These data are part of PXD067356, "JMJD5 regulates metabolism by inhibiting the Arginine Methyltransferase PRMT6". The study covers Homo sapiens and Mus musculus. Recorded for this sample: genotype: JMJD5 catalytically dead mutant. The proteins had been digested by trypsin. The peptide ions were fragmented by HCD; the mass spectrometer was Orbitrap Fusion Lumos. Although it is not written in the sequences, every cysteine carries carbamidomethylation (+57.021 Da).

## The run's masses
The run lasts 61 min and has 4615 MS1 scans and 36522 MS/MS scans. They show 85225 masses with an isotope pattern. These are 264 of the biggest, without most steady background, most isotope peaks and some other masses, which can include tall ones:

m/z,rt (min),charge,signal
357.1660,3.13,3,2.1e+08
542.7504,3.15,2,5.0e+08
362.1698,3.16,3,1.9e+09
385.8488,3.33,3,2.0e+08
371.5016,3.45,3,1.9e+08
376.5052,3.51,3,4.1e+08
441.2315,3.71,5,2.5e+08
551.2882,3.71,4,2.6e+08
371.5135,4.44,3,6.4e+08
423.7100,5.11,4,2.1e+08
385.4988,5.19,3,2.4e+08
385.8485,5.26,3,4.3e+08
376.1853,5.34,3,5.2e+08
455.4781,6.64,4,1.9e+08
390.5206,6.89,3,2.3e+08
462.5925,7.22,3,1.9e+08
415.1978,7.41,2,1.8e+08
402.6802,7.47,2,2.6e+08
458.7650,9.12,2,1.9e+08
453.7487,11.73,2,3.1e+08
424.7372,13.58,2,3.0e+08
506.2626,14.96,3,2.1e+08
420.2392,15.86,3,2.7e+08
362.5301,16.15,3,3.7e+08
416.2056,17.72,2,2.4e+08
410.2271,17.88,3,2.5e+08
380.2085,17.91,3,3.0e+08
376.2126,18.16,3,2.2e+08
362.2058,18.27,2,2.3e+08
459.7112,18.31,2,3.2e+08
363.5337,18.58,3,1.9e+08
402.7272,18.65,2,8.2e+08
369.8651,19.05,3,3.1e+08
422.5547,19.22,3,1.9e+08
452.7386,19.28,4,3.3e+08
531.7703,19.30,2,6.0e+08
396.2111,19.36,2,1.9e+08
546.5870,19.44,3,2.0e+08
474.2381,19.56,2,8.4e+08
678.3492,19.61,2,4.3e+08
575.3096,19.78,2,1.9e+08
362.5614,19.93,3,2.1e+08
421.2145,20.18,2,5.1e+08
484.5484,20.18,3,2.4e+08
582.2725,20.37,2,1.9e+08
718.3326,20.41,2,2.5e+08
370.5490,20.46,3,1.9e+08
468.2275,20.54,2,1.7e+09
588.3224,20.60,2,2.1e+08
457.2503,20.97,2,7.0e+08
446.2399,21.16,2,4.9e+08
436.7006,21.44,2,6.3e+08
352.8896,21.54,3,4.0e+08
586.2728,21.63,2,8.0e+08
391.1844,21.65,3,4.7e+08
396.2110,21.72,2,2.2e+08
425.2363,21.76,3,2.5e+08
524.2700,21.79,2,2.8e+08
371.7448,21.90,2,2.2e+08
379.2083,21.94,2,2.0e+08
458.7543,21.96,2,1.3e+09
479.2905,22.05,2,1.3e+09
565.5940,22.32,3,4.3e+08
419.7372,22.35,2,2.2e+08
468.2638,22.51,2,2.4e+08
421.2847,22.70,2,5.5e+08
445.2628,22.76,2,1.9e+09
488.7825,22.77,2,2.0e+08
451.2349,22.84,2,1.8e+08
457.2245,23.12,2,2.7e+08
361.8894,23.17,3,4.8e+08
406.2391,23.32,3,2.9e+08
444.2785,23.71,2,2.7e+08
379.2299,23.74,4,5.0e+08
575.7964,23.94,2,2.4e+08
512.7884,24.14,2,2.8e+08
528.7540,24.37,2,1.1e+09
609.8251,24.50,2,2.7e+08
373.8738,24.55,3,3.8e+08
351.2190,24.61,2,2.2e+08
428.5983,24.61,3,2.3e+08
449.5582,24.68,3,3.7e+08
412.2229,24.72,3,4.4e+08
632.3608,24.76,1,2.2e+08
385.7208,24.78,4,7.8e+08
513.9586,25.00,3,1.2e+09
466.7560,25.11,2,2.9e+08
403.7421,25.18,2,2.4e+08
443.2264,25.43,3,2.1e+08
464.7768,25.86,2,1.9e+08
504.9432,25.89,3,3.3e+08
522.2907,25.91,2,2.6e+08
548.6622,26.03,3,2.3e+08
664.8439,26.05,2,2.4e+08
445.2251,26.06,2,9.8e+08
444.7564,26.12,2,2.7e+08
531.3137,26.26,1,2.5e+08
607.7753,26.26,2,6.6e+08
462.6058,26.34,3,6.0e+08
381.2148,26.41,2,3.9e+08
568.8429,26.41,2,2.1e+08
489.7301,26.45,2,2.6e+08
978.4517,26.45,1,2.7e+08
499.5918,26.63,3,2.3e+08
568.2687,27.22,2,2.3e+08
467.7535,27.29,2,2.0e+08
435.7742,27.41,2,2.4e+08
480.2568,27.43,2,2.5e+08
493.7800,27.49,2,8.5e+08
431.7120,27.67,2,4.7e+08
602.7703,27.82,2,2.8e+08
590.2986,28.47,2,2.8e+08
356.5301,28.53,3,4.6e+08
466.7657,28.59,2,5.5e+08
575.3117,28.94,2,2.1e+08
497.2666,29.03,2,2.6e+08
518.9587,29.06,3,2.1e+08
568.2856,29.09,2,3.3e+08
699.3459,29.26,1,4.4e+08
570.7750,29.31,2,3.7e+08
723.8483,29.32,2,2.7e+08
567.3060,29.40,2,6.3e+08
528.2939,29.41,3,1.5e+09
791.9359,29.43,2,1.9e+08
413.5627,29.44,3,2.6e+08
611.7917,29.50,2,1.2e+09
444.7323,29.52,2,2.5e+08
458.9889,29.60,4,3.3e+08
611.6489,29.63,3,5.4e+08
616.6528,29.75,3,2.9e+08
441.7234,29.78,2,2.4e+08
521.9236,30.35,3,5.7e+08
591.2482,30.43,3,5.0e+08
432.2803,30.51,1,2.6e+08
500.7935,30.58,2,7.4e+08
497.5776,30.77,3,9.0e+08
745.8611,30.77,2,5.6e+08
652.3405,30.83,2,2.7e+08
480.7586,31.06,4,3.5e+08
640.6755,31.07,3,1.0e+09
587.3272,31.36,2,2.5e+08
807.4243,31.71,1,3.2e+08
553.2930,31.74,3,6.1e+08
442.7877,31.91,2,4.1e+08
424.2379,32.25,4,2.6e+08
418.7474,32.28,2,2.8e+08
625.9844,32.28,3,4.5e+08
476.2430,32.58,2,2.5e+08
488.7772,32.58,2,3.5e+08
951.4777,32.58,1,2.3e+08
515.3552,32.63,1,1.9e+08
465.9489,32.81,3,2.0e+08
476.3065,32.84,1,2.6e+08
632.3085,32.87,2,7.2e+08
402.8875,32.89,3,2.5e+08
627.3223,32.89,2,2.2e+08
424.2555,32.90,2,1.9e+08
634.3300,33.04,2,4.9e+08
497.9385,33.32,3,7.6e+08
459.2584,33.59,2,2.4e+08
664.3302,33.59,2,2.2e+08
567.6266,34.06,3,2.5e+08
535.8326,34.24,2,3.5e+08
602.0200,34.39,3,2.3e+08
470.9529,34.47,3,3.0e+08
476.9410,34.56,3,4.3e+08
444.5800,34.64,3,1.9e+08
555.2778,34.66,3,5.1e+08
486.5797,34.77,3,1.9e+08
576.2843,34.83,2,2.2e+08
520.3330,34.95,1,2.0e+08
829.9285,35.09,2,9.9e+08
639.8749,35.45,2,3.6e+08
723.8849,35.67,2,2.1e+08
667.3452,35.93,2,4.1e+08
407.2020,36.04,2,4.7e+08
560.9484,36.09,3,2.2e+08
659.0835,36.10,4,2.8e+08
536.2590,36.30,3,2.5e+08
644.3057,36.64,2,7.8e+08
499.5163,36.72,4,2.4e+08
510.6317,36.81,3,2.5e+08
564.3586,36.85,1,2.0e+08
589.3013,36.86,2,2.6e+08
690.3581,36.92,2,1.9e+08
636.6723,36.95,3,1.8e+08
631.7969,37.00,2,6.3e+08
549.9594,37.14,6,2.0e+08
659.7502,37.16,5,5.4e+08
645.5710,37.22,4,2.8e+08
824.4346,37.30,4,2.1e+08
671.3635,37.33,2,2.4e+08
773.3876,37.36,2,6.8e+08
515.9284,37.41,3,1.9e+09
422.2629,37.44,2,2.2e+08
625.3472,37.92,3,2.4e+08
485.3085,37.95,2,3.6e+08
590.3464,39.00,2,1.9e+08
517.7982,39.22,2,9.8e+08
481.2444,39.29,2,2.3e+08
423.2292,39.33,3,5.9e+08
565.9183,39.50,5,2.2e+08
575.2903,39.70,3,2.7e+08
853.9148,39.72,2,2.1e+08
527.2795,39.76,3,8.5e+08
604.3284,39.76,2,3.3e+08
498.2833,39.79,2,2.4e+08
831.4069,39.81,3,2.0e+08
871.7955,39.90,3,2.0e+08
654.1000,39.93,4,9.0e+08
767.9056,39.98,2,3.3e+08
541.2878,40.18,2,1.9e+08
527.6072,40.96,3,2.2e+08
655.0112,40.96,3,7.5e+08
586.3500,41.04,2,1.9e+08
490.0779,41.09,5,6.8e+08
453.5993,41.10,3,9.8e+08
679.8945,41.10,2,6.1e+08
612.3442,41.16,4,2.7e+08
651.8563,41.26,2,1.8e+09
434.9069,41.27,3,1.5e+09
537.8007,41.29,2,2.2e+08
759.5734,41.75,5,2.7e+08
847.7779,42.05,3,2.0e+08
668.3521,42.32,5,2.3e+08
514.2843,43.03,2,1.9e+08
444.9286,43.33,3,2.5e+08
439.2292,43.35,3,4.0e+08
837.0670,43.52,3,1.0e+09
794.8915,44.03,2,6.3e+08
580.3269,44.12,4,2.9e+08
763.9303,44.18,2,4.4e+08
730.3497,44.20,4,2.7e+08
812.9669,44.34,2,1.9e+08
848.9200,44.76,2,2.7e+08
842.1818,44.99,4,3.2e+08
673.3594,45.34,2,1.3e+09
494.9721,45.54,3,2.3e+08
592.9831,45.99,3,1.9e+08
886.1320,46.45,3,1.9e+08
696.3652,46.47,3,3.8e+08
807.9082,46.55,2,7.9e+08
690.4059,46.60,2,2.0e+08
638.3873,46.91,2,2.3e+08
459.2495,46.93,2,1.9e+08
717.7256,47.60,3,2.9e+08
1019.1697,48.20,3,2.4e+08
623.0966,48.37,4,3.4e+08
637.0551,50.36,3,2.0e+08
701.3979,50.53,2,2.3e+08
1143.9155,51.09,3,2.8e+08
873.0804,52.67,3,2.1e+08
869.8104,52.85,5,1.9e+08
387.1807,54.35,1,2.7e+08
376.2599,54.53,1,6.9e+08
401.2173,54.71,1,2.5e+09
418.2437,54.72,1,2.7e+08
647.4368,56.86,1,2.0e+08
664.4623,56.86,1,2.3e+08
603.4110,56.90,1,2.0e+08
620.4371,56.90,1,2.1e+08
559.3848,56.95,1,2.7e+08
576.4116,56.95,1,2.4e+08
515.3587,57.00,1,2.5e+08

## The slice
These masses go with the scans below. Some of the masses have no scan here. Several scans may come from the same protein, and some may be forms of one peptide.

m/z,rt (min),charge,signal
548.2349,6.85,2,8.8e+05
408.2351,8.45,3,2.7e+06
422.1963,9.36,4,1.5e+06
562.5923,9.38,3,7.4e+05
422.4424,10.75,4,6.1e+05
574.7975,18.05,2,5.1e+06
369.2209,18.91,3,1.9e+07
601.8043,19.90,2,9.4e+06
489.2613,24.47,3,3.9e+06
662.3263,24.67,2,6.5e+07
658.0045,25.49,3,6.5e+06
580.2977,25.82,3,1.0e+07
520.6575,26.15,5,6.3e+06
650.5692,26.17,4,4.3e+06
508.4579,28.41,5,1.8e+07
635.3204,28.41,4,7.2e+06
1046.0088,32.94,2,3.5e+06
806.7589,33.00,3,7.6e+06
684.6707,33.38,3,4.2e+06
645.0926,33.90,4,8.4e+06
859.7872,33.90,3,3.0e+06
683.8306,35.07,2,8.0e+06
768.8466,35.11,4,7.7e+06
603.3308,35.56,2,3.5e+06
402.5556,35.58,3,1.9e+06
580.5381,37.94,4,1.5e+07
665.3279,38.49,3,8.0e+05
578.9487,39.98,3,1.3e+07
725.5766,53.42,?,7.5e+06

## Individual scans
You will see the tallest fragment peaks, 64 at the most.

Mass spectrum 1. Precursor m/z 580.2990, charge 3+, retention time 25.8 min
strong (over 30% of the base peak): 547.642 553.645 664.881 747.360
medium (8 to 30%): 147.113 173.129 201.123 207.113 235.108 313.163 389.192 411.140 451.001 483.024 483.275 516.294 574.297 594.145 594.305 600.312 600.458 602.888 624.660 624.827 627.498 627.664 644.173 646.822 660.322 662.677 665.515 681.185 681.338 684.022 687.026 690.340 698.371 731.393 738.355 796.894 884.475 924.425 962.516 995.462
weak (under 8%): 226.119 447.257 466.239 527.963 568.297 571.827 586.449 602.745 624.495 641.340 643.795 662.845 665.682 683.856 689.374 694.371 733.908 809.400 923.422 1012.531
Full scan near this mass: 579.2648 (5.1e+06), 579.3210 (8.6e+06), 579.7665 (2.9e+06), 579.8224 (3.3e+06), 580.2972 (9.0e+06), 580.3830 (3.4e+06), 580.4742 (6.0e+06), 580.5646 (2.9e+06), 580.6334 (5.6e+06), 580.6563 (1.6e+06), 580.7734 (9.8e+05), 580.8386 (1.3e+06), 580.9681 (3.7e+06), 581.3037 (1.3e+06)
Rank 1: SRS[Phospho]PLRATTLESNVK, probability 75% or S[Phospho]RSPLRATTLESNVK, probability 25%
The fragments leave the site open.
Protein: Centrosome-associated protein 350 (CEP350, Q5VT06)
Assigned peaks (first sequence):
p-H3PO4+++ 547.642
y12++ 664.881
b13++ 747.360
p-H2O+++ 574.297
b13-H3PO4++ 698.371
y1 147.113
b11++ 646.822
b3 411.140
b13-H2O++ 738.355
b12-H2O++ 681.338
b6++ 389.192
b3-H3PO4 313.163
y9 962.516
b12++ 690.340
b14++ 796.894
y4 447.257

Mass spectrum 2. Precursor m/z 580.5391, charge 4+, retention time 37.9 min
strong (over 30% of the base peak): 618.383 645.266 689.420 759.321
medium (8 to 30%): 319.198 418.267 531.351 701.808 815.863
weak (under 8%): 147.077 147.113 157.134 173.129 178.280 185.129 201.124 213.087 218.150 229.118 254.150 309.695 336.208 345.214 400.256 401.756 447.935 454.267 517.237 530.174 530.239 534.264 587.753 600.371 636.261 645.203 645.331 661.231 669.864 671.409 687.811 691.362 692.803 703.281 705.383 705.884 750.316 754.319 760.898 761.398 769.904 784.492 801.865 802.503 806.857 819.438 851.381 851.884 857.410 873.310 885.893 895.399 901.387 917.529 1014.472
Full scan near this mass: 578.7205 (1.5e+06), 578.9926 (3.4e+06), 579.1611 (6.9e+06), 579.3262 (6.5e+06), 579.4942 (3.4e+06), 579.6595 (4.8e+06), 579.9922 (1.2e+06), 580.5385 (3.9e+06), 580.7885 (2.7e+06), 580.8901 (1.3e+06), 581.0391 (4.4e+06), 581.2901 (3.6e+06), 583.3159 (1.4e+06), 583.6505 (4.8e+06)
Rank 1: SSGREKPDSDDDLDIASLVTAK, probability 99%
Protein: Leucine zipper protein 1 (LUZP1, Q86V48)
Assigned peaks:
b14++ 759.321
b12++ 645.266
y7 689.420
y6 618.383
b13++ 701.808
y4 418.267
y3 319.198
b15++ 815.863
y5 531.351
y2-NH3 201.124
b6 645.331
y8 802.503
b11++ 587.753
b14-H2O++ 750.316
y7-H2O 671.409
y9 917.529
b12-H2O++ 636.261
b17-H2O++ 885.893
y2 218.150
b13-H2O++ 692.803
b8 857.410
y1 147.113
b10++ 530.239
a2 147.077
internal-DL 229.118
internal-PDSDDD 645.203
b5 517.237
b15-H2O++ 806.857
b16++ M+1 851.884
y6-H2O 600.371
y8++ 401.756
y8-H2O 784.492
y7++ 345.214
b16++ 851.381
y6++ 309.695
internal-IA-CO 157.134
y4-H2O 400.256
internal-IA 185.129
internal-PD 213.087
y7-H2O++ 336.208
internal-PDSDD 530.174

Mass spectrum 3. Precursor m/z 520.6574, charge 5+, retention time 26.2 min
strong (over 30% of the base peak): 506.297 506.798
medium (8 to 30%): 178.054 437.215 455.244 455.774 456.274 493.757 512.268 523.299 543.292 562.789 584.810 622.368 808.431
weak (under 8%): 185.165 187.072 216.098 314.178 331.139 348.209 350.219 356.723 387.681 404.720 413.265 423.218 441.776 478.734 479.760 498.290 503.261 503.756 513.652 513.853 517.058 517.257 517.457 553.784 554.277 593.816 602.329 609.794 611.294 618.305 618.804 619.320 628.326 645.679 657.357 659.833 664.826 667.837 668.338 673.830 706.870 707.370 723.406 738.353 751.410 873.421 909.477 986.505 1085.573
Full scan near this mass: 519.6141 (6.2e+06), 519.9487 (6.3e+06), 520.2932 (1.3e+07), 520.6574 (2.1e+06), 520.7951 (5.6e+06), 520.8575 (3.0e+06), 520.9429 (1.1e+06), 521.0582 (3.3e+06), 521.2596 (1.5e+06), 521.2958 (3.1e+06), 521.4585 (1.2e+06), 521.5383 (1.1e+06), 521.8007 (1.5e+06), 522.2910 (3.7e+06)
Rank 1: VLHEAEGHIVTCETNTGEVYRGK, probability 99%
Protein: Small nuclear ribonucleoprotein Sm D3 (SNRPD3, P62318)
Assigned peaks:
y9++ 512.268
b8++ 437.215
y7 808.431
b11-H2O++ 584.810
b9++ 493.757
y8++ 455.244
b10++ 543.292
y5 622.368
y4 523.299
y10++ 562.789
b11++ 593.816
y7++ 404.720
y9-NH3++ 503.756
b8 873.421
y9-H2O++ 503.261
y8 909.477
y10-NH3++ 554.277
b13++ 738.353
y6 751.410
b3 350.219
a2 185.165
p-H2O^5 517.058
b12-H2O++ 664.826
b12++ 673.830
y11-H2O++ M+1 618.804
p-NH3^5 M+1 517.457
b10 1085.573
p-NH3^5 517.257
y10-H2O++ 553.784
b9 986.505
y11-H2O++ 618.305

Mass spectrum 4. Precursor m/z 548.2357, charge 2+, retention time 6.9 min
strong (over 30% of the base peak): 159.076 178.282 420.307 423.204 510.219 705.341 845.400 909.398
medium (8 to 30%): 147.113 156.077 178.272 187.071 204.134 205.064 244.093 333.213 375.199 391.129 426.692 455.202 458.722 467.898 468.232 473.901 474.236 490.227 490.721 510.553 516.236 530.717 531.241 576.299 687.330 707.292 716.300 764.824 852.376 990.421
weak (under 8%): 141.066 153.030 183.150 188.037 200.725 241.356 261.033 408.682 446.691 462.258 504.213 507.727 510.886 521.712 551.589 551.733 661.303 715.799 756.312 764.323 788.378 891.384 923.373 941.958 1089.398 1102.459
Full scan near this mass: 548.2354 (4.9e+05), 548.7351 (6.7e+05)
Rank 1: DAGM[Oxidation]ENESVK, probability 99%
Protein: Leucine zipper protein 1 (LUZP1, Q86V48)
Assigned peaks:
y8 909.398
y6 705.341
a2 159.076
y8-CH4SO++ 423.204
y8-CH4SO 845.400
y5 576.299
b2 187.071
y1 147.113
b3 244.093
y3 333.213
y7 852.376
p-CH4SO++ 516.236
y6-H2O 687.330
y7++ 426.692
y8++ 455.202
y9++ 490.721
y9-CH4SO++ 458.722
b4 391.129
y8-H2O 891.384
y4 462.258
y7-CH4SO 788.378
y8-NH3++ 446.691

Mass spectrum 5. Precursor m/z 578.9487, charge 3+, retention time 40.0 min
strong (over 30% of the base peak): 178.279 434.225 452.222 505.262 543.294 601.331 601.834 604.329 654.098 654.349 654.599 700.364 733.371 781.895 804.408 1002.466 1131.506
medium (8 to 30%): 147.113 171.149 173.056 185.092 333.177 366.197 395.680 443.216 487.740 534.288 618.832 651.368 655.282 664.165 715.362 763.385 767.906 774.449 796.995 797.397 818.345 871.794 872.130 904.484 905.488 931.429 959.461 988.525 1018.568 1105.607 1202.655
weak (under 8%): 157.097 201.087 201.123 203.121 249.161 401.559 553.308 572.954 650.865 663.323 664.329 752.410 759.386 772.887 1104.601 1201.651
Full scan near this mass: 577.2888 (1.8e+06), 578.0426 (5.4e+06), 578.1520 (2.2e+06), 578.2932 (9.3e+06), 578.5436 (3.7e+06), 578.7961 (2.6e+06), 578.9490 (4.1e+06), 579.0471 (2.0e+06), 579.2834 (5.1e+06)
Rank 1: GDYYRYLAEVATGEK, probability 99%
Protein: 14-3-3 protein gamma (YWHAG, P61981)
Assigned peaks:
y5 505.262
y8 804.408
y13++ 781.895
y12++ 700.364
y6 604.329
y7 733.371
b9 1131.506
y4 434.225
b8 1002.466
b7 931.429
b6 818.345
y3 333.177
b5 655.282
y1 147.113
y11++ 618.832
y7-H2O 715.362
b2 173.056
y13-H2O++ 772.887
internal-AE 201.087

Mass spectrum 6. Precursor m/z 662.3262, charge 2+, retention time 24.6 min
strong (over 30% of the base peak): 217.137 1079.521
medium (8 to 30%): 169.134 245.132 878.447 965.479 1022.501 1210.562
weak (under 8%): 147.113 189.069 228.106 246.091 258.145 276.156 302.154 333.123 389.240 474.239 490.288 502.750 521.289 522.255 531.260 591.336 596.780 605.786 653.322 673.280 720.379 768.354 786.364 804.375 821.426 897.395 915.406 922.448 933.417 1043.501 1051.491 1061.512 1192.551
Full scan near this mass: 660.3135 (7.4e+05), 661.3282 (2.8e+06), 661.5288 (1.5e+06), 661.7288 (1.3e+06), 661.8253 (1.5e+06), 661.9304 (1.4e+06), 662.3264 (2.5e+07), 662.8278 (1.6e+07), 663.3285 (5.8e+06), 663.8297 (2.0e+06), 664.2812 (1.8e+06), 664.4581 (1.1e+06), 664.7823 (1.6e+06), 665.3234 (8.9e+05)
Rank 1: IMGGSGTETTLEK, probability 99%
Protein: Leucine zipper protein 1 (LUZP1, Q86V48)
Assigned peaks:
y11 1079.521
a2 217.137
y12 1210.562
y8 878.447
y10 1022.501
b2 245.132
y9 965.479
y11-H2O 1061.512
y12++ 605.786
y5 591.336
y6 720.379
y7 821.426
y4 490.288
y12-H2O++ 596.780
b3 302.154
y11-H2O++ 531.260
y3 389.240
y2 276.156
y1 147.113
y12-H2O 1192.551
y9-H2O++ 474.239
internal-MG 189.069
internal-MGG 246.091
y10-H2O++ 502.750
y2-H2O 258.145
internal-MGGS 333.123
p-H2O++ 653.322

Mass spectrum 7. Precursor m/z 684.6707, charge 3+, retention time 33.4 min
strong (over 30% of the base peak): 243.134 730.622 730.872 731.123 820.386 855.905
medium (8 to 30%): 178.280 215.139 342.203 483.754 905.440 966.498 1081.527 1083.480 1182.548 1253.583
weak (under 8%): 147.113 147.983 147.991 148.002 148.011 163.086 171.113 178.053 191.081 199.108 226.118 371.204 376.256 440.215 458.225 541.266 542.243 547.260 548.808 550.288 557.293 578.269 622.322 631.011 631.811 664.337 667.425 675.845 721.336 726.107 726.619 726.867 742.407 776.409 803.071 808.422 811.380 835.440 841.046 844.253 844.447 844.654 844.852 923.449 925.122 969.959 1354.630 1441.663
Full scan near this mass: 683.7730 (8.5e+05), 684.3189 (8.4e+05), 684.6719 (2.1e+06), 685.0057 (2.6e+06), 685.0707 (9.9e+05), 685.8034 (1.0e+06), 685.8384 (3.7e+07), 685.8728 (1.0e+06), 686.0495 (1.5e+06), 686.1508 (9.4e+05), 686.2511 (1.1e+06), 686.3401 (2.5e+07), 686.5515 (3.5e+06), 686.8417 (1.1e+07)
Rank 1: LEVAPTSTAVCDSVMDTKK, probability 99%
Protein: Centrosome-associated protein 350 (CEP350, Q5VT06)
Assigned peaks:
y15++ 820.386
b2 243.134
y16++ 855.905
a2 215.139
y17++ 905.440
y9 1083.480
b3 342.203
y10 1182.548
y11 1253.583
y1 147.113
y15-H2O++ 811.380
y13 1441.663
y13++ 721.336
y7 808.422
y8 923.449
internal-VA 171.113
y12 1354.630
internal-PT 199.108
y5 622.322
internal-PTSTAV 557.293
y3 376.256
internal-PTSTA 458.225
y18++ 969.959
y9++ 542.243

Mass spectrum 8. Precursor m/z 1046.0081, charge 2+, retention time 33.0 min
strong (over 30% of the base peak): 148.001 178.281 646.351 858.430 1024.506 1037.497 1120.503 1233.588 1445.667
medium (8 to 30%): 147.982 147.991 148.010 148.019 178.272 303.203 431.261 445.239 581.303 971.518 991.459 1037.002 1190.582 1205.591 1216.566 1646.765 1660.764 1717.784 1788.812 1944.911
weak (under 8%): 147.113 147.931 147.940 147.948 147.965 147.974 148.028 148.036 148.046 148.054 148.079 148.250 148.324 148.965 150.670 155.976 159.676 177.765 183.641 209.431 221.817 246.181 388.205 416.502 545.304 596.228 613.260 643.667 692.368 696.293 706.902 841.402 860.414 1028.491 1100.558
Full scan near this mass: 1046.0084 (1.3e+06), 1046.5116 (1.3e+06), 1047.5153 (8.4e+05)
Rank 1: [Carbamyl]-SVRASTNTMELPDTNGAGVK, probability 35%
Protein: Leucine zipper protein 1 (LUZP1, Q86V48), if the peptide is right
Assigned peaks:
b11 1233.588
b10 1120.503
y9 858.430
p-NH3++ 1037.497
b13 1445.667
y7 646.351
p-H2O++ 1037.002
y3 303.203
y5 431.261
b16 1717.784
y10 971.518
b11-NH3 1216.566
b15 1660.764
b19 1944.911
b9 991.459
b17 1788.812
a11 1205.591
y9-NH3 841.402
b8 860.414
y6 545.304
y1 147.113
y11 1100.558
y2 246.181

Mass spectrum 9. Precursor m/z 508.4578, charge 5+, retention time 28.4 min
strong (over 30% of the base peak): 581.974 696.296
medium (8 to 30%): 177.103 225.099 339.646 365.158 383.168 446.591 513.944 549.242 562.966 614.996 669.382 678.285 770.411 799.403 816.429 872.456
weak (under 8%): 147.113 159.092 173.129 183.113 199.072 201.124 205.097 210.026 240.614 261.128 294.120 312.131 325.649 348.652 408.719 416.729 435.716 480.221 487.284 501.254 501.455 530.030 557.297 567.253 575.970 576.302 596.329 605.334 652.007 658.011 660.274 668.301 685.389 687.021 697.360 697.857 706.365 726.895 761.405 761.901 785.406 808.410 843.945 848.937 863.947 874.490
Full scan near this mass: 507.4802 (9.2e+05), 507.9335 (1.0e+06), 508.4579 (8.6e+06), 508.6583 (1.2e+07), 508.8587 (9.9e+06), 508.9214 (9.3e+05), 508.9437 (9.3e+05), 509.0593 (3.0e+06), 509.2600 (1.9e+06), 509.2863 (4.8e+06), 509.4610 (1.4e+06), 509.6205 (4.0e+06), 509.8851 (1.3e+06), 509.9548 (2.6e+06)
Rank 1: SHSAPSEVGFSDARHVTVRNAWK, probability 99%
Protein: Leucine zipper protein 1 (LUZP1, Q86V48)
Assigned peaks:
y15+++ 581.974
b7 696.296
y16+++ 614.996
y14+++ 562.966
y13++ 770.411
b4 383.168
y15++ 872.456
b7-H2O 678.285
b6-H2O 549.242
y11+++ 446.591
internal-GF-CO 177.103
y11++ 669.382
y13+++ 513.944
b4-H2O 365.158
b2 225.099
b7-H2O++ 339.646
b6 567.253
y7 874.490
internal-VT-CO 173.129
internal-VT 201.124
y1 147.113
b3 312.131
y14++ 843.945
y13-NH3++ 761.901
y12++ 726.895
b5 480.221
a7 668.301
immonium W 159.092
b3-H2O 294.120
y17+++ 658.011
y18+++ 687.021
y13-H2O++ 761.405
b5++ 240.614
b7++ 348.652
y15-NH3++ 863.947
internal-GF 205.097
internal-VT-H2O 183.113
y8++ 487.284

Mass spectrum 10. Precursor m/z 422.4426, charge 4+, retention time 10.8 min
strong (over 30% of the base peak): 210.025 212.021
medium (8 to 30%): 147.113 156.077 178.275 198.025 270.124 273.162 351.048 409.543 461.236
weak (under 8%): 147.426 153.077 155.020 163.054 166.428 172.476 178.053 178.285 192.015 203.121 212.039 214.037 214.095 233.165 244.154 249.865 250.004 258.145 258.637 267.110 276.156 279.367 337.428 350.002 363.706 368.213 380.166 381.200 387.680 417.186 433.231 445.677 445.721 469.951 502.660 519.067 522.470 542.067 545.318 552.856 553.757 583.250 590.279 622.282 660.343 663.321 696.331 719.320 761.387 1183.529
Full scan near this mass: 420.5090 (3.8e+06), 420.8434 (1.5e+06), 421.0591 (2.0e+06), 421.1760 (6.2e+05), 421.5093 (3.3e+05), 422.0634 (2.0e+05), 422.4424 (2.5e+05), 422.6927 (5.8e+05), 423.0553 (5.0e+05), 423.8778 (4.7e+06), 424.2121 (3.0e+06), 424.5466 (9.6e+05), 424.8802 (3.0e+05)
Rank 1: QWEHSEETN[Deamidated]GRGQK, probability 90%
Protein: Centrosome-associated protein 350 (CEP350, Q5VT06)
Assigned peaks:
y5++ 273.162
y1 147.113
y7++ 381.200
y6 660.343
y8++ 445.721
y7 761.387
y2-NH3 258.145
y5 545.318
y10++ 553.757
y11++ 622.282

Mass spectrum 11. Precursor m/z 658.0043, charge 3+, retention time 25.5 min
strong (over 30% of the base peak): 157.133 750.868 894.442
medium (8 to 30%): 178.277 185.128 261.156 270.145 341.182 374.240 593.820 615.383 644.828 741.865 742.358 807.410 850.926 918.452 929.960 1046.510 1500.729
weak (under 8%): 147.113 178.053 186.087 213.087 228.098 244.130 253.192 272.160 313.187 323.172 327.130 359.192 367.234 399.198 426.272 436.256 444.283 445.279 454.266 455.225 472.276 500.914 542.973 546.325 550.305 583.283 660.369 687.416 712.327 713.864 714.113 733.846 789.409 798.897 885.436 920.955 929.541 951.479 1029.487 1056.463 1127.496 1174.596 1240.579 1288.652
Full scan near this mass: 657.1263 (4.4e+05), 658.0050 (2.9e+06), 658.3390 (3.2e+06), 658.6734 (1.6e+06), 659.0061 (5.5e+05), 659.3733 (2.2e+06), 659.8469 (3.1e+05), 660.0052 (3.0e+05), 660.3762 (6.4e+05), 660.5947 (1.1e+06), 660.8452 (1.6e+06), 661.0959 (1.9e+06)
Rank 1: LASSLPDNKQEENTALNK, probability 99%
Protein: Centrosome-associated protein 350 (CEP350, Q5VT06)
Assigned peaks:
y13++ 750.868
y16++ 894.442
a2 157.133
b2 185.128
y17++ 929.960
y2 261.156
y13-NH3++ 742.358
b4-H2O 341.182
y14++ 807.410
y9 1046.510
y13 1500.729
y8 918.452
y15++ 850.926
y11++ 644.828
y13-H2O++ 741.865
y3 374.240
y7 789.409
internal-PDNK 455.225
y9-NH3 1029.487
y1 147.113
a5 444.283
y16-H2O++ 885.436
y6 660.369
b4 359.192
y4 445.279
b5-H2O 454.266
internal-PDN 327.130
internal-PDNKQE 712.327
b3 272.160
y5 546.325
y17-H2O++ 920.955
b5 472.276
y11 1288.652
y2-NH3 244.130
y14-NH3++ 798.897
y10 1174.596
internal-PD 213.087
internal-PDNKQ 583.283

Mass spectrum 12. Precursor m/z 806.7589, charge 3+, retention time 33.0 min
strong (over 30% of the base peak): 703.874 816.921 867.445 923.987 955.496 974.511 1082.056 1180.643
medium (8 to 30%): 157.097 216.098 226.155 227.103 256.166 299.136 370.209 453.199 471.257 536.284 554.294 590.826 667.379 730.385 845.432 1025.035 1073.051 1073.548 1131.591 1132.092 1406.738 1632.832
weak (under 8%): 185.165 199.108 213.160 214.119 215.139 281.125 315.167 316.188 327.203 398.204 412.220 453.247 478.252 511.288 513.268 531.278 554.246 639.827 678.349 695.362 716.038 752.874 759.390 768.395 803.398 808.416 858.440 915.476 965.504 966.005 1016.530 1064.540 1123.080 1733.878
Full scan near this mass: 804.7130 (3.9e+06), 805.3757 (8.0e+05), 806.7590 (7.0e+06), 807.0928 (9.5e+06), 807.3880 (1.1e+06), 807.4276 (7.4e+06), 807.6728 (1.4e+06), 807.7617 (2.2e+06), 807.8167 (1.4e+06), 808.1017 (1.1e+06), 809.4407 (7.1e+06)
Rank 1: [Carbamyl]-LVNTTITPEPEPKPQPNSREK, probability 85%
Protein: Leucine zipper protein 1 (LUZP1, Q86V48)
Assigned peaks:
y14++ 816.921
y15++ 867.445
y12++ 703.874
y17++ 974.511
y16++ 923.987
y8 955.496
y19++ 1082.056
y10 1180.643
b1 157.097
y18++ 1025.035
b5-H2O 554.294
y19-NH3++ 1073.548
b2 256.166
y12 1406.738
y10++ 590.826
y20++ M+1 1132.092
y14 1632.832
b4 471.257
y6 730.385
internal-PK 226.155
internal-NT 216.098
b3 370.209
y20++ 1131.591
internal-PE 227.103
b6-H2O 667.379
y19-H2O++ 1073.051
internal-PNS 299.136
internal-PEPE 453.199
y7 858.440
internal-VN 214.119
b4-H2O 453.247
internal-VNT 315.167
y14-NH3++ 808.416
y8++ 478.252
y17-NH3++ 966.005
y20-NH3++ 1123.080
internal-PNS-H2O 281.125
y16-NH3++ 915.476
internal-TP 199.108
y13-H2O++ 759.390
y13++ 768.395
internal-TI 215.139
internal-PEPEPK 678.349
y12-NH3++ 695.362
y17-H2O++ 965.504
y18-NH3++ 1016.530
y15 1733.878
internal-TTI 316.188

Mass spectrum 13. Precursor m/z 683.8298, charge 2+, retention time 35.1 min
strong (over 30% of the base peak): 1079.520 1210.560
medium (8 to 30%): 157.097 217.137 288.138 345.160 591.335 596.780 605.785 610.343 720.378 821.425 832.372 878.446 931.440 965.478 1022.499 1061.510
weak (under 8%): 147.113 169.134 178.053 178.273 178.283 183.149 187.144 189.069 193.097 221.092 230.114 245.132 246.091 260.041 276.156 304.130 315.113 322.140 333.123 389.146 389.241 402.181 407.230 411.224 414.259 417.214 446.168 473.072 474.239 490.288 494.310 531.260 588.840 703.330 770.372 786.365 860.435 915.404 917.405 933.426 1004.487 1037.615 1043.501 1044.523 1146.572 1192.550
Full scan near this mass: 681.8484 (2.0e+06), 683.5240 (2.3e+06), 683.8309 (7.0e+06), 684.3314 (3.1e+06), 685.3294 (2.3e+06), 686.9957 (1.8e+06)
Compared with scan 6, the neutral mass is about 43.01 Da heavier. The peaks in common include scan 6's y6, y7, y8, y9, y10, y11, y12 and y12++. Moved by the same mass: that scan's b2 to 288.138, b3 to 345.160.
Rank 1: [Carbamyl]-IMGGSGTETTLEK, probability 70%
Protein: Leucine zipper protein 1 (LUZP1, Q86V48), if the peptide is right
Assigned peaks:
y11 1079.520
y12 1210.560
y10 1022.499
y8 878.446
b1 157.097
y9 965.478
y11-H2O 1061.510
y12++ 605.785
y6 720.378
b3 345.160
y5 591.335
b2 288.138
y12-H2O++ 596.780
y7 821.425
y4 490.288
y12-H2O 1192.550
y1 147.113
y11-H2O++ 531.260
y2 276.156
internal-MG 189.069
internal-MGG 246.091
internal-MGGS 333.123
y3 389.241
y10-H2O 1004.487
b4 402.181
y9-H2O++ 474.239
y8-H2O 860.435

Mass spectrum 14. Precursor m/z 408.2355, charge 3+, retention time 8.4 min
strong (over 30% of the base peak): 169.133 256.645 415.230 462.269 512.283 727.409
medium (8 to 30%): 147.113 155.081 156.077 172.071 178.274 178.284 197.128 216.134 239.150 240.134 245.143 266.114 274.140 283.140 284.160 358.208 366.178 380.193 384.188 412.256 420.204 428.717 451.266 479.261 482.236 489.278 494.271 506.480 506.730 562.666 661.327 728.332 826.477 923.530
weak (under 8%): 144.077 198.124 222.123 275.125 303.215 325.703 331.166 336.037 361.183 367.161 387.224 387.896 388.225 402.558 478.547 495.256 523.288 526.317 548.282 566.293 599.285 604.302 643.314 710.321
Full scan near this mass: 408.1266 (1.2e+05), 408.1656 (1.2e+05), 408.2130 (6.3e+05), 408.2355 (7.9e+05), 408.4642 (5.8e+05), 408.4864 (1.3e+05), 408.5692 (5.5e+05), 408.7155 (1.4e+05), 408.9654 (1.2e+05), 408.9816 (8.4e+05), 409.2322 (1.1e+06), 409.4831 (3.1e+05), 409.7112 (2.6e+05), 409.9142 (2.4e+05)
Rank 1: [Carbamyl]-QKPVSKPGPNK, probability 80%
Protein: Leucine zipper protein 1 (LUZP1, Q86V48), if the peptide is right
Assigned peaks:
y5 512.283
y7 727.409
internal-PV-CO 169.133
y5++ 256.645
y9++ 462.269
y4 415.230
b4-NH3++ 240.134
internal-SK 216.134
y3 358.208
y8 826.477
internal-KPVS 412.256
internal-PV 197.128
b2-NH3 283.140
internal-PVS 284.160
b1 172.071
y1 147.113
internal-PG 155.081
internal-PGPN 366.178
y9 923.530
b4-NH3 479.261
b3-NH3 380.193
a1 144.077
y5-NH3 495.256
y10++ 526.317
internal-SK-H2O 198.124
b5-NH3 566.293
p-NH3+++ 402.558

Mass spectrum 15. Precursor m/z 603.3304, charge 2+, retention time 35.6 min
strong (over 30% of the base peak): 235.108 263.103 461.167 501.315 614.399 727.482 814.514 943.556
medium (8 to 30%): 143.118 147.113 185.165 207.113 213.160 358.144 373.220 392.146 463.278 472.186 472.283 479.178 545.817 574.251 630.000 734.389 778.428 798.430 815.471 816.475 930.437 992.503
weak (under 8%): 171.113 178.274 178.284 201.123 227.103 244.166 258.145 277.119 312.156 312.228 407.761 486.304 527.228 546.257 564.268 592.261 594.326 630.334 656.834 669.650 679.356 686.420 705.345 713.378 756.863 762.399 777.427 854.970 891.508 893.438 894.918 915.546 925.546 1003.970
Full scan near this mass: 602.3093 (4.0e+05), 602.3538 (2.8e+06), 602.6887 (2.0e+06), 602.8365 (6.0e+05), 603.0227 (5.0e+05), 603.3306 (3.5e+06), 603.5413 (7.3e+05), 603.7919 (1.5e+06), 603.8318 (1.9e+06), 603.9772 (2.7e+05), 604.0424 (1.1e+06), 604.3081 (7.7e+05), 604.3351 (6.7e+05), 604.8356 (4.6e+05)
Rank 1: DFESILPTRK, probability 99%
Protein: Centrosome-associated protein 350 (CEP350, Q5VT06)
Assigned peaks:
y4 501.315
y5 614.399
a2 235.108
y7 814.514
y8 943.556
b2 263.103
b4-H2O 461.167
y6 727.482
b3 392.146
b5-H2O 574.251
b4 479.178
y8++ 472.283
y8-H2O++ 463.278
y9++ 545.817
y1 147.113
y7++ 407.761
p-H2O++ 594.326
b5 592.261
y8-H2O 925.546
internal-FE 277.119
a5 564.268
b6 705.345
internal-SI 201.123

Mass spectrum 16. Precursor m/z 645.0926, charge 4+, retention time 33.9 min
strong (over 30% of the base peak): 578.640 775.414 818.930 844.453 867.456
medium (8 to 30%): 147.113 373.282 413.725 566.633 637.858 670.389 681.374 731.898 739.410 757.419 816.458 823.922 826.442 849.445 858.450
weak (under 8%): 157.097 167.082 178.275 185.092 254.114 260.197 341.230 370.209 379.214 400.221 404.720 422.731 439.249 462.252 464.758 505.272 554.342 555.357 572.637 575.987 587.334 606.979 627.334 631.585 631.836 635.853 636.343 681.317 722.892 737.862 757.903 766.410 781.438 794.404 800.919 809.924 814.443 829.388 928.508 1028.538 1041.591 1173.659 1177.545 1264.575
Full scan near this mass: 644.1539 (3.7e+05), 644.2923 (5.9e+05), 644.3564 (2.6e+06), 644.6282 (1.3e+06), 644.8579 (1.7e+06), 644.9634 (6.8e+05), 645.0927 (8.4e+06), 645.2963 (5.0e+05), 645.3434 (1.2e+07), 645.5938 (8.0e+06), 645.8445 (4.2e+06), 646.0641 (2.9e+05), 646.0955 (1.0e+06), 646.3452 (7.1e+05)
Rank 1: ALRLTDSSPSSTSTSNSQRLDILK, probability 99%
Protein: Centrosome-associated protein 350 (CEP350, Q5VT06)
Assigned peaks:
b8 844.453
y16+++ 578.640
y16++ 867.456
y15++ 818.930
y14++ 775.414
y12++ 681.374
b7 757.419
b8-H2O 826.442
y13++ 731.898
b6 670.389
a8 816.458
y11++ 637.858
b7-H2O 739.410
y16-H2O++ 858.450
y3 373.282
b8-H2O++ 413.725
y1 147.113
y2 260.197
internal-SP 185.092
y14-H2O++ 766.410
y15-H2O++ 809.924
internal-SP-CO 157.097
y10++ 587.334
b10 1028.538
y23++++ 627.334
b15-NH3++ 737.862
b5 555.357
b9-H2O++ 462.252
b7-H2O++ 370.209
b7++ 379.214
y10 1173.659
b8++ 422.731
internal-SP-H2O 167.082
y13-H2O++ 722.892
b3 341.230

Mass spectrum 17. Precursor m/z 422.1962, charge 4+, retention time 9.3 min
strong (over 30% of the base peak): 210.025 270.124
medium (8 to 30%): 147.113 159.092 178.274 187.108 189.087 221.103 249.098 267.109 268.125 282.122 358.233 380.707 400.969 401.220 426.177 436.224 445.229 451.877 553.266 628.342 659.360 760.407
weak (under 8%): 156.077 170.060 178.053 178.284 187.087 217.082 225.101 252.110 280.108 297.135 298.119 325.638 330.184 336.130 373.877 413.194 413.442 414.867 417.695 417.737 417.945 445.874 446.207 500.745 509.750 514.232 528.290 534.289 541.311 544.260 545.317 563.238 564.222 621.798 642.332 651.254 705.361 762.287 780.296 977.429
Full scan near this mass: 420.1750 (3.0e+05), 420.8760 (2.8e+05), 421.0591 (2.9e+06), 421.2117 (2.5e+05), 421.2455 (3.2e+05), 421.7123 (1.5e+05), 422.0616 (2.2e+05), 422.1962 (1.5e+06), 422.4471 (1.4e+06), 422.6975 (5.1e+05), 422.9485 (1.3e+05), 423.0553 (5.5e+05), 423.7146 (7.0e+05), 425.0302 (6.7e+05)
Compared with scan 10, this peptide measures about 0.99 Da lighter. The peaks in common include scan 10's y1 and y5. Moved by the same mass, divided by the ion's charge: that scan's y6 to 659.360, y7 to 760.407, y7++ to 380.707, y8++ to 445.229, y10++ to 553.266.
Rank 1: QWEHSEETNGRGQK, probability 99%
Protein: Centrosome-associated protein 350 (CEP350, Q5VT06)
Assigned peaks:
y10++ 553.266
y7++ 380.707
y1 147.113
y8++ 445.229
y6 659.360
y8-H2O++ 436.224
y7 760.407
b4-H2O++ 282.122
b3-H2O 426.177
immonium W 159.092
y5 545.317
b2-NH3 298.119
y5-NH3 528.290
y9++ 509.750
b6-NH3 780.296
p-NH3++++ 417.945
y10-H2O++ 544.260
b4-NH3 564.222
b5-H2O++ 325.638
b5-NH3 651.254
p-H2O++++ 417.695
b2-H2O 297.135
b4-H2O 563.238
y11++ 621.798
y6++ 330.184
y6-NH3 642.332
y11+++ 414.867
y9-H2O++ 500.745

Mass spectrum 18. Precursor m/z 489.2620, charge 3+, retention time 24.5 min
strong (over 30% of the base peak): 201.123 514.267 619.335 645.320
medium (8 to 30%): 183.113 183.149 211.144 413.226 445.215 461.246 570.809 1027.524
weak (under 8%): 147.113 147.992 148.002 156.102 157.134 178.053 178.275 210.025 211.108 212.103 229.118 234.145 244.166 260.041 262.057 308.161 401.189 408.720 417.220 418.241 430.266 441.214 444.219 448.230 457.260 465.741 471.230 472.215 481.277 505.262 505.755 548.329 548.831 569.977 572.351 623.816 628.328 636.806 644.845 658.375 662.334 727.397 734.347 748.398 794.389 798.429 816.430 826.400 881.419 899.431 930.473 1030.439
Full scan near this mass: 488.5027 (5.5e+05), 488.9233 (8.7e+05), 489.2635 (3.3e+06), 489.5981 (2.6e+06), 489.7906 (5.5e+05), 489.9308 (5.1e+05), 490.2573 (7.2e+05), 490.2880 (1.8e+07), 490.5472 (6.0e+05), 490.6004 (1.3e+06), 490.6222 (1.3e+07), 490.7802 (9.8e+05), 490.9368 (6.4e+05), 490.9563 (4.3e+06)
Rank 1: EVPLPNPRNSQSK, probability 99%
Protein: Centrosome-associated protein 350 (CEP350, Q5VT06)
Assigned peaks:
y9++ 514.267
a2 201.123
y11++ 619.335
internal-PL-CO 183.149
y9 1027.524
internal-PL 211.144
y10++ 570.809
y11+++ 413.226
y7 816.430
b2 229.118
internal-PN 212.103
y1 147.113
y9-NH3++ 505.755
y8++ 465.741
y9-H2O++ 505.262
y2 234.145
b2-H2O 211.108
y7++ 408.720
y8 930.473
b3-H2O 308.161

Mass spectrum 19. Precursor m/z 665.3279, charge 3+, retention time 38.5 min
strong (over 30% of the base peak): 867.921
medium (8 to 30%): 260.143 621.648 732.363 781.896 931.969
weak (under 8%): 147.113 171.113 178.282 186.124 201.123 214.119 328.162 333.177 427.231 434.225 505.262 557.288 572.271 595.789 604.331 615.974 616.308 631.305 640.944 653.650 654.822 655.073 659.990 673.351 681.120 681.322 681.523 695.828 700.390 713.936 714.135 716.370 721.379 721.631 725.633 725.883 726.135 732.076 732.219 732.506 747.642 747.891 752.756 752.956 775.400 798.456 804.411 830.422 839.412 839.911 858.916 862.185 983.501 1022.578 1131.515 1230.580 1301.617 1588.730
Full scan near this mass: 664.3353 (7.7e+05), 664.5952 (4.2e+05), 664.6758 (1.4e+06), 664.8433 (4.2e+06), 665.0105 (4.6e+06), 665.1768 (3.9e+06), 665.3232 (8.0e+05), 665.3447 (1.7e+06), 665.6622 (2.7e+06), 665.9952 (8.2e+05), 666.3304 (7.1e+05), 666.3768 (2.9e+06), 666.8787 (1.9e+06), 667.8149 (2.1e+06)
Compared with scan 5, this peptide measures about 259.14 Da heavier. The peaks in common include that scan's y1, y3, y4, y5, y6, y8 and y13++.
Rank 1: MKGDYYRYLAEVATGEK, probability 99%
Protein: 14-3-3 protein gamma (YWHAG, P61981)
Assigned peaks:
y15++ 867.921
y16++ 931.969
y13++ 781.896
y16+++ 621.648
b2 260.143
y1 147.113
y15-H2O++ 858.916
y8 804.411
y5 505.262
y14++ M+1 839.911
y3 333.177
y14++ 839.412
y4 434.225
y6 604.331
b11++ 695.828
b10++ 631.305
internal-VA 171.113
internal-KG 186.124
b9++ 595.789

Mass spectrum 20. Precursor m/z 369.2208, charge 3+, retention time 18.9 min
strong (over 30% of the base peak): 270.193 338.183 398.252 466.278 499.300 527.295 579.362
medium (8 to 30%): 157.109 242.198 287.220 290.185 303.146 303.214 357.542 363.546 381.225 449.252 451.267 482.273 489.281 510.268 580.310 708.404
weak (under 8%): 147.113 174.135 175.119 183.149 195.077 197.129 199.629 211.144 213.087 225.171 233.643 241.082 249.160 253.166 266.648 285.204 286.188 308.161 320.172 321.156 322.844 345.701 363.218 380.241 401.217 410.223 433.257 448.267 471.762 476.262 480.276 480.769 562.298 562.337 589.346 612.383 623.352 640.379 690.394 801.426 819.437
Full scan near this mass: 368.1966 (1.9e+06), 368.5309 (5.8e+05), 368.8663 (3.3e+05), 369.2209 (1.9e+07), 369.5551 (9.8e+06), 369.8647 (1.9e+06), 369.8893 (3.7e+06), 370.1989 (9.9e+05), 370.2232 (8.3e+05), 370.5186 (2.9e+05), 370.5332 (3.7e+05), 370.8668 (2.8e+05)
Rank 1: RLQELYRK, probability 99%
Protein: Centrosome-associated protein 350 (CEP350, Q5VT06)
Assigned peaks:
y3 466.278
b4 527.295
b2 270.193
b3 398.252
y4 579.362
a4 499.300
b4-NH3 510.268
y5 708.404
a2 242.198
y4++ 290.185
y2 303.214
p-NH3+++ 363.546
y3-NH3 449.252
b3-NH3 381.225
y5-H2O 690.394
b3++ 199.629
internal-YR 320.172
y5-H2O++ 345.701
y3++ 233.643
y2-NH3 286.188
internal-ELYR 562.298
y3-H2O 448.267
b5 640.379
y1 147.113
y6-NH3++ 410.223
b2-NH3 253.166
y4-NH3 562.337
b7-NH3++ 471.762
b7++ 480.276
internal-LYR 433.257
b3-H2O 380.241
a5 612.383
b5-NH3 623.352
p-H2O+++ 363.218
y6-NH3 819.437
y2-H2O 285.204

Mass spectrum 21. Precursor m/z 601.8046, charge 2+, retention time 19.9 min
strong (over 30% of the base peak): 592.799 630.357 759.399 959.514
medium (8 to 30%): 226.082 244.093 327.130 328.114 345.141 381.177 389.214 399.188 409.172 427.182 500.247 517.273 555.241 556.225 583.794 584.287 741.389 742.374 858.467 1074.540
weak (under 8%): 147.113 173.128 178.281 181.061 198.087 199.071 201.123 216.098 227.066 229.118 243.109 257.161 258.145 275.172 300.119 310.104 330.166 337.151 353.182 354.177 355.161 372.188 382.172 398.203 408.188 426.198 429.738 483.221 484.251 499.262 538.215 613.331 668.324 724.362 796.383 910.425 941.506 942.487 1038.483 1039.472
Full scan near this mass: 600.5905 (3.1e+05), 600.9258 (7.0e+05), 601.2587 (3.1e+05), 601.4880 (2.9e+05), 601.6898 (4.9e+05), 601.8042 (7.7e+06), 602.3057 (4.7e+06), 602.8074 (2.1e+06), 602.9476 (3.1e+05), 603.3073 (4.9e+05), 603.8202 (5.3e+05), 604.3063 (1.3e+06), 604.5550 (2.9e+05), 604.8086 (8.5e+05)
Rank 1: QDTVELQNQK, probability 99%
Protein: Centrosome-associated protein 350 (CEP350, Q5VT06)
Assigned peaks:
p-H2O++ 592.799
y6 759.399
y5 630.357
y8 959.514
y7 858.467
y3 389.214
y4 517.273
b2 244.093
b4-NH3 427.182
y9 1074.540
y6-H2O 741.389
y4-NH3 500.247
b3-NH3 328.114
b3-H2O 327.130
b2-H2O 226.082
b5-H2O 555.241
b3 345.141
y6-NH3 742.374
b5-NH3 556.225
b2-NH3 227.066
b6-H2O 668.324
b7-H2O 796.383
b4-H2O 426.198
y3-NH3 372.188
internal-TV-CO 173.128
y2 275.172
y4-H2O 499.262
y2-NH3 258.145
y1 147.113
a2 216.098
y5-NH3 613.331
internal-VE 229.118
b8-H2O 910.425
internal-QN 243.109
b9-H2O 1038.483
internal-TV 201.123
y8-NH3 942.487
internal-TVE 330.166
y2-H2O 257.161
y7++ 429.738
b9-NH3 1039.472
internal-LQNQ 484.251
y8-H2O 941.506

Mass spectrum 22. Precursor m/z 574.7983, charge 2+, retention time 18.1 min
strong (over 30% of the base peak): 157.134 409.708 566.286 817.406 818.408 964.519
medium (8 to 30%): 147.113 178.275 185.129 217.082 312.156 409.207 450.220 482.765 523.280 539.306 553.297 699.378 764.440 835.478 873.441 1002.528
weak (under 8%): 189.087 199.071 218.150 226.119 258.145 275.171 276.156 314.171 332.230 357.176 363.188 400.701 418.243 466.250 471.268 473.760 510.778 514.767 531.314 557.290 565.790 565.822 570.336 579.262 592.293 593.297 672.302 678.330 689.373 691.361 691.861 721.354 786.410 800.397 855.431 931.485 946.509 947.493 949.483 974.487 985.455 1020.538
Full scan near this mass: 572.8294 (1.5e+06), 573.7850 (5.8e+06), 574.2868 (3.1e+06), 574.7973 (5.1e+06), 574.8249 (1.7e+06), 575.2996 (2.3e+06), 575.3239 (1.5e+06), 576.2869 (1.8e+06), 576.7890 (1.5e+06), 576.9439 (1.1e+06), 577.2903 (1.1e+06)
Rank 1: [Carbamyl]-RATVVESSEK, probability 80%
Protein: 14-3-3 protein gamma (YWHAG, P61981), if the peptide is right
Assigned peaks:
p-NH3++ 566.286
y1 147.113
b6 699.378
y4 450.220
b8 873.441
b5 570.336
y2-H2O 258.145
y2 276.156
b7 786.410
p-H2O++ 565.790
y3 363.188
b9-NH3 985.455
b4 471.268
y6 678.330
y9 949.483
y5 579.262
b8-H2O 855.431

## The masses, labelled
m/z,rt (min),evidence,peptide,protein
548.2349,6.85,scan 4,DAGM[Oxidation]ENESVK,LUZP1
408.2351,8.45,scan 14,[Carbamyl]-QKPVSKPGPNK (uncertain),"LUZP1, if the peptide is right"
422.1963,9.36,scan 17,QWEHSEETNGRGQK,CEP350
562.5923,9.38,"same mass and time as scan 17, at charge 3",QWEHSEETNGRGQK,CEP350
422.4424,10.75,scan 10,QWEHSEETN[Deamidated]GRGQK,CEP350
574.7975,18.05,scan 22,[Carbamyl]-RATVVESSEK (uncertain),"YWHAG, if the peptide is right"
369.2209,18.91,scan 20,RLQELYRK,CEP350
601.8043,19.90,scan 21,QDTVELQNQK,CEP350
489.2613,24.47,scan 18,EVPLPNPRNSQSK,CEP350
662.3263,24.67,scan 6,IMGGSGTETTLEK,LUZP1
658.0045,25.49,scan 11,LASSLPDNKQEENTALNK,CEP350
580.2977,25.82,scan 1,SRS[Phospho]PLRATTLESNVK (site uncertain),CEP350
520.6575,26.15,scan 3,VLHEAEGHIVTCETNTGEVYRGK,SNRPD3
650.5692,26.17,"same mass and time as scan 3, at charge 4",VLHEAEGHIVTCETNTGEVYRGK,SNRPD3
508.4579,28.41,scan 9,SHSAPSEVGFSDARHVTVRNAWK,LUZP1
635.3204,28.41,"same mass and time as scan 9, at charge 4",SHSAPSEVGFSDARHVTVRNAWK,LUZP1
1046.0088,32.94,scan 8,[Carbamyl]-SVRASTNTMELPDTNGAGVK (only a guess),"LUZP1, if the peptide is right"
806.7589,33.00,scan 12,[Carbamyl]-LVNTTITPEPEPKPQPNSREK,LUZP1
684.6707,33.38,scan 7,LEVAPTSTAVCDSVMDTKK,CEP350
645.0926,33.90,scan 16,ALRLTDSSPSSTSTSNSQRLDILK,CEP350
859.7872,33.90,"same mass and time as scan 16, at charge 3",ALRLTDSSPSSTSTSNSQRLDILK,CEP350
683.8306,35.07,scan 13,[Carbamyl]-IMGGSGTETTLEK (uncertain),"LUZP1, if the peptide is right"
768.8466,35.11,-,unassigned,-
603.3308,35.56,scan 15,DFESILPTRK,CEP350
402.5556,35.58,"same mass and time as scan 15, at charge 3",DFESILPTRK,CEP350
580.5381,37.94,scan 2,SSGREKPDSDDDLDIASLVTAK,LUZP1
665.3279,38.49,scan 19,MKGDYYRYLAEVATGEK,YWHAG
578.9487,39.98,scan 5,GDYYRYLAEVATGEK,YWHAG
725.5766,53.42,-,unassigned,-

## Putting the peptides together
- Scans 1, 7, 10, 11, 15, 16, 17, 18, 20 and 21: 9 peptides of Centrosome-associated protein 350 (CEP350, Q5VT06). These scans cover residues 8-20, 48-66, 103-117, 251-274, 292-305, 504-521, 546-555, 628-635 and 774-783 of its 3117 residues.
- Scans 2, 4, 6, 9 and 12: 5 peptides of Leucine zipper protein 1 (LUZP1, Q86V48). These scans cover residues 651-693, 710-719, 768-780 and 903-925 of its 1076 residues. Scans 8, 13 and 14 may belong here too.
- Scans 5 and 19: 2 peptides of 14-3-3 protein gamma (YWHAG, P61981). These scans cover residues 126-142 of its 247 residues. Scan 22 may belong here too.